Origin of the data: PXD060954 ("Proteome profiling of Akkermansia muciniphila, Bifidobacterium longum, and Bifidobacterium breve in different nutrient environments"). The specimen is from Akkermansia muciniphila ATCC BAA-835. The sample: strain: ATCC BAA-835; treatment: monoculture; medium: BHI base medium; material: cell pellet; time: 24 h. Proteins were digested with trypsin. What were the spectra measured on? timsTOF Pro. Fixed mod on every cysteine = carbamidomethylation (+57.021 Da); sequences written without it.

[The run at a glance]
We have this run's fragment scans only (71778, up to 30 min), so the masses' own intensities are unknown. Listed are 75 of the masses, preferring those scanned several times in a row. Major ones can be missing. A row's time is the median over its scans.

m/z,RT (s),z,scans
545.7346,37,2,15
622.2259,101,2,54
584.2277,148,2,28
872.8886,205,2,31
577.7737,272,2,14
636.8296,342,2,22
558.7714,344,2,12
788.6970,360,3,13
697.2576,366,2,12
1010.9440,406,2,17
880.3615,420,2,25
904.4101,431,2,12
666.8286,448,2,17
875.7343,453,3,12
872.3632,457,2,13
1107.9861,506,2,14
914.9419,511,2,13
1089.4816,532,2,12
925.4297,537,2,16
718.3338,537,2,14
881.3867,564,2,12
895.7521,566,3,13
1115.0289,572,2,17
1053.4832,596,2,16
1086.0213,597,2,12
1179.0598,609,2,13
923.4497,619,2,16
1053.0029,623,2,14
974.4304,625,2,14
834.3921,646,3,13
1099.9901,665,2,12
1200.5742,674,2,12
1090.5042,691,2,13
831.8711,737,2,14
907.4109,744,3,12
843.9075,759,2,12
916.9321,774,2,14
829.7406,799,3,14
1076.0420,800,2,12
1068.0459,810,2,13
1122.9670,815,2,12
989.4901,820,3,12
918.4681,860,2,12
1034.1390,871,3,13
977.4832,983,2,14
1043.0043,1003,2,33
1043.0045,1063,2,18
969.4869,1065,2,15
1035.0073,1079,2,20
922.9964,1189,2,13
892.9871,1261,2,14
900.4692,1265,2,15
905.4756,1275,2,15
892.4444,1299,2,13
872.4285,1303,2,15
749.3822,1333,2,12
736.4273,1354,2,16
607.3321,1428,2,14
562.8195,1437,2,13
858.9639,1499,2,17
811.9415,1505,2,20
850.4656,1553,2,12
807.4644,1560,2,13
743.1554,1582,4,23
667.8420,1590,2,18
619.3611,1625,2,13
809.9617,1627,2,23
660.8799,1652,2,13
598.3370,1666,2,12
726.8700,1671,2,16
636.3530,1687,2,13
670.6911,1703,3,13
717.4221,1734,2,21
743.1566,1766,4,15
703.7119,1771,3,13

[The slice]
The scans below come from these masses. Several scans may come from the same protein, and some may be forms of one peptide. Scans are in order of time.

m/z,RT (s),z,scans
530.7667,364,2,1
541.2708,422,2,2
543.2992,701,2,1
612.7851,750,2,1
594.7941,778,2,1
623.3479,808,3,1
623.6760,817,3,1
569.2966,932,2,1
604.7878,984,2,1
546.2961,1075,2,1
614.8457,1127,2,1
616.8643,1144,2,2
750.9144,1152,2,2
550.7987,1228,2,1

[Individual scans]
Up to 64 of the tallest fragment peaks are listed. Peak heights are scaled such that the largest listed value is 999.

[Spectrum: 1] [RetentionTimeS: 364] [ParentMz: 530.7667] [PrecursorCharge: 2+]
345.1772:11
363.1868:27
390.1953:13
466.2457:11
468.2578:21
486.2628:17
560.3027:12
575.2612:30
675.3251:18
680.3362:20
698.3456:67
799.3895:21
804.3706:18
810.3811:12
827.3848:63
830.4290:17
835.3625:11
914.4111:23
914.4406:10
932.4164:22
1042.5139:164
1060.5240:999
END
Fragment matches: precursor at 1060.5240; b6 at 698.3456; b7 at 827.3848; y5 at 575.2612; y3 at 363.1868; b8 at 914.4111; a7 at 799.3895; b4-H2O at 468.2578; b6-H2O at 680.3362; y7 at 830.4290; b4 at 486.2628; y8++ at 466.2457; y3-H2O at 345.1772; y8-NH3 at 914.4406
Assignment: ETVRPDESK 99%
Protein: PpiC-type peptidyl-prolyl cis-trans isomerase (Amuc_0289, B2UMS5)
Likely also present: EQEDAVNEK (2+, m/z 531.24): y3 at 390.1953; y5 at 560.3027; y6 at 675.3251; y7 at 804.3706

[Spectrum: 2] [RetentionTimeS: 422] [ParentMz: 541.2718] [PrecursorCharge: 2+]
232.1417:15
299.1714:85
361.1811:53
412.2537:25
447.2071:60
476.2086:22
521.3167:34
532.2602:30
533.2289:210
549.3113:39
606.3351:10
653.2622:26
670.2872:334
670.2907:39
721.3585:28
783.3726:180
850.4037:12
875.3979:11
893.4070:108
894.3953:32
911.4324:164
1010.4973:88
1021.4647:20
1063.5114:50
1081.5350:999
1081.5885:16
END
Fragment matches: precursor at 1081.5350; y5 at 533.2289; y7 at 783.3726; y8 at 911.4324; y9 at 1010.4973; b3 at 299.1714; y8-H2O++ at 447.2071; y3 at 361.1811; y6 at 670.2907; b5 at 549.3113; a5 at 521.3167; y8-NH3 at 894.3953; precursor-H2O++ at 532.2602; b7 at 721.3585; y6-NH3 at 653.2622; b4 at 412.2537; y4 at 476.2086; y2 at 232.1417; b8 at 850.4037; b6 at 606.3351
Assignment: AVQLHGDEGR 99%
Protein: PpiC-type peptidyl-prolyl cis-trans isomerase (Amuc_0289, B2UMS5)

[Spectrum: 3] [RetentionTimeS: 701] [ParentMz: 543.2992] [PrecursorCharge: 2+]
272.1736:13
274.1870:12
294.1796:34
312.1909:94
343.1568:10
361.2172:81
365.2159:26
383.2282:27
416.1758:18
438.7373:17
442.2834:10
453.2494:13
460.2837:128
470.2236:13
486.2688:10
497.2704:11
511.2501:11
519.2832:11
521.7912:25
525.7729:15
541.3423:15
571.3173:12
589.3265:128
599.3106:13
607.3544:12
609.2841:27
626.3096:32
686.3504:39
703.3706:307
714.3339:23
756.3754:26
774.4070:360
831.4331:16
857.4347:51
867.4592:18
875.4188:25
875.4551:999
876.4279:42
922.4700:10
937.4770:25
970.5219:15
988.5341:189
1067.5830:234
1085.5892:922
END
Fragment matches: y8 at 875.4551; precursor at 1085.5892; y7 at 774.4070; y6 at 703.3706; y9 at 988.5341; y5 at 589.3265; y4 at 460.2837; b3 at 312.1909; y3 at 361.2172; y8-H2O at 857.4347; y6-NH3 at 686.3504; b3-H2O at 294.1796; b6 at 626.3096; b4 at 383.2282; b6-NH3 at 609.2841; b4-H2O at 365.2159; int TANE at 416.1758; y9-H2O at 970.5219; y2 at 274.1870; y5-H2O at 571.3173; b5 at 497.2704; int NEV at 343.1568
Assignment: PITANEVSVR 99%
Protein: PpiC-type peptidyl-prolyl cis-trans isomerase (Amuc_0289, B2UMS5)

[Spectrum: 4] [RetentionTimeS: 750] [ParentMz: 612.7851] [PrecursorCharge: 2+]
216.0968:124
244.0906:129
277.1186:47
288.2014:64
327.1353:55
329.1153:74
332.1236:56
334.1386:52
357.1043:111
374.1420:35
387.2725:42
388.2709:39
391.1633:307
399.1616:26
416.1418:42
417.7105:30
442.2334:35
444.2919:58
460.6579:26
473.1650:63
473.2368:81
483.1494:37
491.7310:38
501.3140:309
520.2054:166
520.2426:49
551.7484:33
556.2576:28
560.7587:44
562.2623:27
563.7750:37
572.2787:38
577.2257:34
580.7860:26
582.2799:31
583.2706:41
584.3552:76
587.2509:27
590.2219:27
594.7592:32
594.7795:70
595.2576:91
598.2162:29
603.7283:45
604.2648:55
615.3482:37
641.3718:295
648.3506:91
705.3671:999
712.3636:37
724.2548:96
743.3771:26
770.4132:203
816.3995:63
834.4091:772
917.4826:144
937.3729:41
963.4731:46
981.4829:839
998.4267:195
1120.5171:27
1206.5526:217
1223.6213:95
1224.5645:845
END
Fragment matches: y7 at 705.3671; precursor at 1224.5645; y9 at 981.4829; y8 at 834.4091; y5 at 501.3140; b3 at 391.1633; y7-CH4SO at 641.3718; y8-CH4SO at 770.4132; b4 at 520.2054; y9-CH4SO at 917.4826; b2 at 244.0906; a2 at 216.0968; b6 at 724.2548; y6 at 648.3506; y6-CH4SO at 584.3552; y2 at 288.2014; y8-H2O at 816.3995; y4 at 444.2919; precursor-NH3++ at 604.2648; int FEG at 334.1386; int EF at 277.1186; y9-H2O at 963.4731; y3 at 387.2725; b9 at 937.3729; b3-NH3 at 374.1420; b5 at 577.2257; y8++ at 417.7105; precursor-CH4SO++ at 580.7860
Assignment: NEFEGM[+15.9949]GGVIR 99%
Protein: PpiC-type peptidyl-prolyl cis-trans isomerase (Amuc_0289, B2UMS5)

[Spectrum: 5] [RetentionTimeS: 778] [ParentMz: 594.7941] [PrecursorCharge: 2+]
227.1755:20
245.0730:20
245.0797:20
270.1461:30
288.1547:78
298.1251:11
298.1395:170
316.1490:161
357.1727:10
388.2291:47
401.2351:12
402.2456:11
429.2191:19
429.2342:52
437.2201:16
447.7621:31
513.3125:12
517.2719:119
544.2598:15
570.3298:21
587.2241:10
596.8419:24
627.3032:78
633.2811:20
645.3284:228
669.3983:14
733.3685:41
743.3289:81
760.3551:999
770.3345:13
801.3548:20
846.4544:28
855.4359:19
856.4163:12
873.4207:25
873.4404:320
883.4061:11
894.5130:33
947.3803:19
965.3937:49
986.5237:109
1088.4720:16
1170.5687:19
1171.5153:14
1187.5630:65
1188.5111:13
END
Fragment matches: y6 at 760.3551; y7 at 873.4404; y5 at 645.3284; b3-H2O at 298.1395; b3 at 316.1490; y4 at 517.2719; y8 at 986.5237; y6-NH3 at 743.3289; a3 at 288.1547; b4 at 429.2342; y3 at 388.2291; int LI at 227.1755; b7 at 801.3548; y7-H2O at 855.4359; y7++ at 437.2201; b5 at 544.2598; a4 at 401.2351; y7-NH3 at 856.4163; b8-NH3 at 883.4061; int IDQ at 357.1727
Assignment: DSLIDQEVNR 99%
Protein: PpiC-type peptidyl-prolyl cis-trans isomerase (Amuc_0289, B2UMS5)

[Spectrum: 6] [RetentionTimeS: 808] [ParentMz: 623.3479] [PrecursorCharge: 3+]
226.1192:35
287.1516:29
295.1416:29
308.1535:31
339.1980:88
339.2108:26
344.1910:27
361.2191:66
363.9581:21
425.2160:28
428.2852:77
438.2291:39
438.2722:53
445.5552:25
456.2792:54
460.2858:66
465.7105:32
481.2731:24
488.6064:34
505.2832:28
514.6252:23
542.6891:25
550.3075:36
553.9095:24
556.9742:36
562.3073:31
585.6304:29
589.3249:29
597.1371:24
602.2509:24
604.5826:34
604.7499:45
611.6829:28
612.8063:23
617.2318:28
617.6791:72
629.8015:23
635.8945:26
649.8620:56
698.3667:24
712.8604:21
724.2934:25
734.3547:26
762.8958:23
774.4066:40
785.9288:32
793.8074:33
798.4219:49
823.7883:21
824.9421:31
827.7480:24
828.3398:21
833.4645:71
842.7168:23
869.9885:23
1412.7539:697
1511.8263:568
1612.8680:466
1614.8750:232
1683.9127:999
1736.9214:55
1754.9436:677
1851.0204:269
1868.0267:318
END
Against scan 3, the neutral mass is about 782.44 Da heavier. Recurring here: scan 3's y3, y4, y5 and y7.
Fragment matches: y16 at 1683.9127; y13 at 1412.7539; y17 at 1754.9436; y14 at 1511.8263; y15 at 1612.8680; precursor at 1868.0267; b4-H2O at 339.1980; a5 at 428.2852; precursor-NH3+++ at 617.6791; y3 at 361.2191; y4 at 460.2858; y12++ at 649.8620; y17-H2O at 1736.9214; b5 at 456.2792; b5-H2O at 438.2722; y15-NH3++ at 798.4219; y7 at 774.4066; y8++ at 438.2291; y5 at 589.3249; y3-NH3 at 344.1910; y13-NH3++ at 698.3667
Assignment: IAATVNGRPITANEVSVR 99%
Protein: PpiC-type peptidyl-prolyl cis-trans isomerase (Amuc_0289, B2UMS5)

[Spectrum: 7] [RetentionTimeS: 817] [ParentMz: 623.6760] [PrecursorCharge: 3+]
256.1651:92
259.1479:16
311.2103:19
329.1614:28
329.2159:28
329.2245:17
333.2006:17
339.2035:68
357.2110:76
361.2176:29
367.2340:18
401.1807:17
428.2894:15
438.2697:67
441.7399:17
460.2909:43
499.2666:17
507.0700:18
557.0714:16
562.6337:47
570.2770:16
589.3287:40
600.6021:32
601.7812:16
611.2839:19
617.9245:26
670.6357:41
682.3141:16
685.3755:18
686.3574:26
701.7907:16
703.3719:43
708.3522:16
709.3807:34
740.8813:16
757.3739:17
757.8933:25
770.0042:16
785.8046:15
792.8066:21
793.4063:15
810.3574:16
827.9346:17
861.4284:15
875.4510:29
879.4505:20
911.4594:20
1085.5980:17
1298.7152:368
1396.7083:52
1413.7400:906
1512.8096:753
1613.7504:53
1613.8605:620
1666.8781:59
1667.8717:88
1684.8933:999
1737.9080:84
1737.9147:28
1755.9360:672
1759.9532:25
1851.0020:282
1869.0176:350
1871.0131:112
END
Compared with scan 6, the neutral mass is about 0.98 Da heavier. Recurring here: that scan's y3, y4 and y5. Moved by the same mass: that scan's y13 to 1413.7400, y14 to 1512.8096, y15 to 1613.8605, y16 to 1684.8933, y17 to 1755.9360.
Fragment matches: y16 at 1684.8933; y13 at 1413.7400; y14 at 1512.8096; y17 at 1755.9360; y15 at 1613.8605; y12 at 1298.7152; precursor at 1869.0176; b3 at 256.1651; y16-NH3 at 1667.8717; b4 at 357.2110; b4-H2O at 339.2035; b5-H2O at 438.2697; y16-H2O at 1666.8781; y13-NH3 at 1396.7083; y6 at 703.3719; y4 at 460.2909; y5 at 589.3287; y8 at 875.4510; y3 at 361.2176; y17-H2O at 1737.9147; a4 at 329.2159; y7-NH3 at 757.3739; y10 at 1085.5980
Assignment: IAATVN[+0.9840]GRPITANEVSVR 98%
Protein: PpiC-type peptidyl-prolyl cis-trans isomerase (Amuc_0289, B2UMS5)

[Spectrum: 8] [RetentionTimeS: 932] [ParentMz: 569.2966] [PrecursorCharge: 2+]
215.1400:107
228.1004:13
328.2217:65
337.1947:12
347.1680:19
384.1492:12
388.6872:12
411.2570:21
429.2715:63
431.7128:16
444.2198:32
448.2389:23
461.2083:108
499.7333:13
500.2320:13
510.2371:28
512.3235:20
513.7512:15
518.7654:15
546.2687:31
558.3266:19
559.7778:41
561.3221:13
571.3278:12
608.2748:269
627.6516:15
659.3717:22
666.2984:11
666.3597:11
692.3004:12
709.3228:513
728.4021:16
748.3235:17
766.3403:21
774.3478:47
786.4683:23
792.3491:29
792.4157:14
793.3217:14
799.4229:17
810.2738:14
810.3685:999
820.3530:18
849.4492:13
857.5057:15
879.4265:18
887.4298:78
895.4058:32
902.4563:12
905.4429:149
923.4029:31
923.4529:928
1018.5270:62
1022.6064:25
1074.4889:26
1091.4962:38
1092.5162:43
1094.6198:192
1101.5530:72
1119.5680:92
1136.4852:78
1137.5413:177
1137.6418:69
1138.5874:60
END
Fragment matches: y7 at 810.3685; y8 at 923.4529; y6 at 709.3228; y5 at 608.2748; y8-H2O at 905.4429; y4 at 461.2083; b2 at 215.1400; b3 at 328.2217; b4 at 429.2715; y9-H2O at 1018.5270; y7-H2O at 792.3491; b6-H2O at 659.3717; b4-H2O at 411.2570; y3 at 347.1680; y9++ at 518.7654; y6-NH3 at 692.3004
Assignment: TILTTFNGDR 99%
Protein: PpiC-type peptidyl-prolyl cis-trans isomerase (Amuc_0289, B2UMS5)

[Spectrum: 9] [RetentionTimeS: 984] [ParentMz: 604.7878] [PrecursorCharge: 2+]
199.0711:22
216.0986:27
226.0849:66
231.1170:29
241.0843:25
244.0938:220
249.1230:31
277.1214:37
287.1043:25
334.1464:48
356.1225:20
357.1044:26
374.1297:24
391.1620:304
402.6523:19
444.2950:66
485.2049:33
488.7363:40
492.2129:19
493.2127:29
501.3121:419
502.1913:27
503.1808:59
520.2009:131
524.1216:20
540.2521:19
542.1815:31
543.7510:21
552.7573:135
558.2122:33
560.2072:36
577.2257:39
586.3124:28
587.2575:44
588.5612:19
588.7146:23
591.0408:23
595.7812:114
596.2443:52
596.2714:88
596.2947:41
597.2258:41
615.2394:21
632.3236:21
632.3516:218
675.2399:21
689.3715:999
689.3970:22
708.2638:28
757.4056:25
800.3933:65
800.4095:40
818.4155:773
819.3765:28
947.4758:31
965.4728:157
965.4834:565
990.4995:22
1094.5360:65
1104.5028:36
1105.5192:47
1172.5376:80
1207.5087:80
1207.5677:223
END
Against scan 4, this peptide measures about 15.99 Da lighter. Shared peaks include scan 4's b2, b3, b4, b5, y4 and y5. Shifted by that mass: that scan's b6 to 708.2638, y6 to 632.3516, y7 to 689.3715, y8 to 818.4155, y9 to 965.4834.
Fragment matches: y7 at 689.3715; y8 at 818.4155; y9 at 965.4834; y5 at 501.3121; b3 at 391.1620; b2 at 244.0938; y6 at 632.3516; b4 at 520.2009; precursor-H2O++ at 595.7812; precursor-NH3++ at 596.2714; y4 at 444.2950; b2-H2O at 226.0849; y10 at 1094.5360; b4-NH3 at 503.1808; y8-H2O at 800.4095; b5 at 577.2257; b5-NH3 at 560.2072; y9-H2O at 947.4758; b6 at 708.2638; b4-H2O at 502.1913; a2 at 216.0986; b3-NH3 at 374.1297
Assignment: NEFEGMGGVIR 99%
Protein: PpiC-type peptidyl-prolyl cis-trans isomerase (Amuc_0289, B2UMS5)

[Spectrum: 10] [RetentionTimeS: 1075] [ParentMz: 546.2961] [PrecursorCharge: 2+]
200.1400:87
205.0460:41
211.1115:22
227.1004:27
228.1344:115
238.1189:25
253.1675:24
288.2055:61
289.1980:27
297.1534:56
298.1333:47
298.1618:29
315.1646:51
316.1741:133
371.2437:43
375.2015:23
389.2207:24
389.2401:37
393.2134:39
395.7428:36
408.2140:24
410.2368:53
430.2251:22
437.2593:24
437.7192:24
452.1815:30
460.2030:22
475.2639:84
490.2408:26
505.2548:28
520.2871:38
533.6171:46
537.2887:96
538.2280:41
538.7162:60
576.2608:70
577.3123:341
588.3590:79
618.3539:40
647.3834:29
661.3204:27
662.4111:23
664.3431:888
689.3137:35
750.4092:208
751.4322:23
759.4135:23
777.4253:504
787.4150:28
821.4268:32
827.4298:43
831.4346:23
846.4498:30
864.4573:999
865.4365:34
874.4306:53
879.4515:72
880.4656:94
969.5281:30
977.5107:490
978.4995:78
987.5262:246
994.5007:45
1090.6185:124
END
Fragment matches: y8 at 864.4573; y6 at 664.3431; y7 at 777.4253; y5 at 577.3123; b2 at 228.1344; precursor-H2O++ at 537.2887; a2 at 200.1400; y2 at 288.2055; b3-H2O at 297.1534; b4-H2O at 410.2368; b3 at 315.1646; y3-H2O at 371.2437; y4 at 520.2871; y8-H2O at 846.4498; y7++ at 389.2207; y7-H2O at 759.4135; b2-NH3 at 211.1115
Assignment: NLSLSGMTIR 99%
Protein: PpiC-type peptidyl-prolyl cis-trans isomerase (Amuc_0289, B2UMS5)

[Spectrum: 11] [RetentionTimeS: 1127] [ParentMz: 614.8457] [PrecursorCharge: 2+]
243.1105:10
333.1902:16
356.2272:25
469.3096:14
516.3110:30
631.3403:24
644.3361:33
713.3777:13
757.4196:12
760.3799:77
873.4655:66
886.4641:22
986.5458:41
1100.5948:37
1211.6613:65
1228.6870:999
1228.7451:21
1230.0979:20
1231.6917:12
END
Fragment matches: precursor at 1228.6870; y6 at 760.3799; y7 at 873.4655; y8 at 986.5458; y9 at 1100.5948; y4 at 516.3110; b3 at 356.2272; y5 at 631.3403; b4 at 469.3096; b6 at 713.3777
Assignment: KNIIEDLVER 99%
Protein: PpiC-type peptidyl-prolyl cis-trans isomerase (Amuc_0289, B2UMS5)

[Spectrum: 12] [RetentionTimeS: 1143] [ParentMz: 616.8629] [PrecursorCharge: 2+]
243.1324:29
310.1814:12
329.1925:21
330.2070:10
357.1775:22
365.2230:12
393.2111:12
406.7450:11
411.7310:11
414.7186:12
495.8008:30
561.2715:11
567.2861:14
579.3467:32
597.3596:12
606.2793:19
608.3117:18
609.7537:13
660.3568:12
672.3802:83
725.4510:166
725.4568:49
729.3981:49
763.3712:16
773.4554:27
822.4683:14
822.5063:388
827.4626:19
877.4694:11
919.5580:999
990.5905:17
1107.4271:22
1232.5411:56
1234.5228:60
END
Fragment matches: y9 at 919.5580; y8 at 822.5063; y7 at 725.4568; int PPLSAI at 579.3467; y10++ at 495.8008; b2 at 243.1324; y10 at 990.5905; b4-H2O at 393.2111
Assignment: ELAPPPPLSAIK 90%
Protein: PpiC-type peptidyl-prolyl cis-trans isomerase (Amuc_0289, B2UMS5)
Likely also present: LDQFGPFVPGR (2+, m/z 616.82): y3 at 329.1925; b3 at 357.1775; y6 at 672.3802; y7 at 729.3981

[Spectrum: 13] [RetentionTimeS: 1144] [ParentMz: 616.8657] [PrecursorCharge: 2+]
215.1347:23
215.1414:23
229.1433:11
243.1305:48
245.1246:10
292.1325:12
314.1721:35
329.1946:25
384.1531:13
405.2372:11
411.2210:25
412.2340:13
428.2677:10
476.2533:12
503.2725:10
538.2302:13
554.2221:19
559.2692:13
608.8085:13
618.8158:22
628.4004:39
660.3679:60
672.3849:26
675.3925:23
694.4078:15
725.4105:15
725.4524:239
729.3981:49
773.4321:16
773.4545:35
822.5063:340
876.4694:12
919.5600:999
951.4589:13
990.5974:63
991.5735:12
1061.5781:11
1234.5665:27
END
The same precursor as scan 12 and at about the same time. The peaks in common include that scan's b2, y7, y8, y9 and y10.
Fragment matches: y9 at 919.5600; y8 at 822.5063; y7 at 725.4524; y10 at 990.5974; b2 at 243.1305; y6 at 628.4004; b3 at 314.1721; b4 at 411.2210; a2 at 215.1414
Assignment: ELAPPPPLSAIK 90%
Protein: PpiC-type peptidyl-prolyl cis-trans isomerase (Amuc_0289, B2UMS5)
Likely also present: LDQFGPFVPGR (2+, m/z 616.82): y3 at 329.1946; y6 at 672.3849; y7 at 729.3981; y8 at 876.4694

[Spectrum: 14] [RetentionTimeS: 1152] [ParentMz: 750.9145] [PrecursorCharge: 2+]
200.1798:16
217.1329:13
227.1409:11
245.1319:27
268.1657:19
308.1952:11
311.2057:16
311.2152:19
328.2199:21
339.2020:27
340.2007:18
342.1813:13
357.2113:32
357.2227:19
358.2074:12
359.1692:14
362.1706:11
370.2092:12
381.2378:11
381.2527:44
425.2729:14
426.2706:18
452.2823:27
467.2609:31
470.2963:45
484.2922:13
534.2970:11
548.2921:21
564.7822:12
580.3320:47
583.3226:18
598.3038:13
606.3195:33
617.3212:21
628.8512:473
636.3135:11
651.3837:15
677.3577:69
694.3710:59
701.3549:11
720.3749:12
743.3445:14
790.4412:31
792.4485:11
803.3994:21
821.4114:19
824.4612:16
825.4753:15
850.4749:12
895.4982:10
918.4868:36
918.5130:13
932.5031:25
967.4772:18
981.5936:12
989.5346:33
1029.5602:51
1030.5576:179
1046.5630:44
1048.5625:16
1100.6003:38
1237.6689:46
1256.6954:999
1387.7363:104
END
Fragment matches: y12 at 1256.6954; y12++ at 628.8512; y13 at 1387.7363; y6 at 677.3577; y13++ at 694.3710; y11++ at 580.3320; y10 at 1046.5630; y5 at 606.3195; y9 at 989.5346; y7 at 790.4412; int PIGAQ at 467.2609; int PIGA at 339.2020; b2 at 245.1319; int PIG at 268.1657; b6 at 583.3226; b8 at 824.4612; a2 at 217.1329; b3 at 342.1813; y8 at 918.5130; int IGAQ at 370.2092; y2-NH3 at 227.1409; b9 at 895.4982
Assignment: LMPIGAQLAAQYPK 99%
Protein: PpiC-type peptidyl-prolyl cis-trans isomerase (Amuc_0289, B2UMS5)
Likely also present: LITAAPITTIEEAR (2+, m/z 749.93): b3 at 328.2199; b5 at 470.2963; y5 at 617.3212; y8 at 932.5031

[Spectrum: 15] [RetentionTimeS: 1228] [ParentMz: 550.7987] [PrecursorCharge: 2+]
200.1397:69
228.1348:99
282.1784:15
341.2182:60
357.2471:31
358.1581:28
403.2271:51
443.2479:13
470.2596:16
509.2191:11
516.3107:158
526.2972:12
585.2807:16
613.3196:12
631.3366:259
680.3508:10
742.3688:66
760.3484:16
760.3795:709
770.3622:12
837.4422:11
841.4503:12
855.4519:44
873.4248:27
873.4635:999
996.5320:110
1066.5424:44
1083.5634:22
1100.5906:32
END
Compared with scan 11, the neutral mass is about 128.09 Da lighter. Recurring here: scan 11's y4, y5, y6 and y7. Shifted by that mass: that scan's b3 to 228.1348 (b2 here), b4 to 341.2182 (b3 here), b6 to 585.2807 (b5 here).
Fragment matches: y7 at 873.4635; y6 at 760.3795; y5 at 631.3366; y4 at 516.3107; b2 at 228.1348; a2 at 200.1397; y6-H2O at 742.3688; b3 at 341.2182; y3 at 403.2271; y7-H2O at 855.4519; precursor at 1100.5906; int IED at 358.1581; b4 at 470.2596; b5 at 585.2807; y5-H2O at 613.3196; b6-H2O at 680.3508
Assignment: NIIEDLVER 99%
Protein: PpiC-type peptidyl-prolyl cis-trans isomerase (Amuc_0289, B2UMS5)

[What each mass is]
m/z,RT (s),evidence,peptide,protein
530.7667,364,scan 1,ETVRPDESK,PpiC-type peptidyl-prolyl cis-trans isomerase (B2UMS5)
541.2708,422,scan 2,AVQLHGDEGR,PpiC-type peptidyl-prolyl cis-trans isomerase (B2UMS5)
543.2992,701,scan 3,PITANEVSVR,PpiC-type peptidyl-prolyl cis-trans isomerase (B2UMS5)
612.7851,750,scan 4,NEFEGM[+15.9949]GGVIR,PpiC-type peptidyl-prolyl cis-trans isomerase (B2UMS5)
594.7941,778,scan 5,DSLIDQEVNR,PpiC-type peptidyl-prolyl cis-trans isomerase (B2UMS5)
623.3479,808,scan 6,IAATVNGRPITANEVSVR,PpiC-type peptidyl-prolyl cis-trans isomerase (B2UMS5)
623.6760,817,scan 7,IAATVN[+0.9840]GRPITANEVSVR,PpiC-type peptidyl-prolyl cis-trans isomerase (B2UMS5)
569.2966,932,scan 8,TILTTFNGDR,PpiC-type peptidyl-prolyl cis-trans isomerase (B2UMS5)
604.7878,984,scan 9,NEFEGMGGVIR,PpiC-type peptidyl-prolyl cis-trans isomerase (B2UMS5)
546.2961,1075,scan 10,NLSLSGMTIR,PpiC-type peptidyl-prolyl cis-trans isomerase (B2UMS5)
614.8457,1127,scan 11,KNIIEDLVER,PpiC-type peptidyl-prolyl cis-trans isomerase (B2UMS5)
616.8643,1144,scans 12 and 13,ELAPPPPLSAIK,PpiC-type peptidyl-prolyl cis-trans isomerase (B2UMS5)
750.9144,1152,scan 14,LMPIGAQLAAQYPK,PpiC-type peptidyl-prolyl cis-trans isomerase (B2UMS5)
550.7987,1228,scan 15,NIIEDLVER,PpiC-type peptidyl-prolyl cis-trans isomerase (B2UMS5)

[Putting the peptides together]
- Scans 1, 2, 3, 4, 5, 6, 7, 8, 9, 10, 11, 12, 13, 14 and 15: 12 peptides of PpiC-type peptidyl-prolyl cis-trans isomerase (Amuc_0289, B2UMS5). These scans cover residues 46-64, 85-116, 130-139, 144-174, 180-189 and 340-351 of its 384 residues.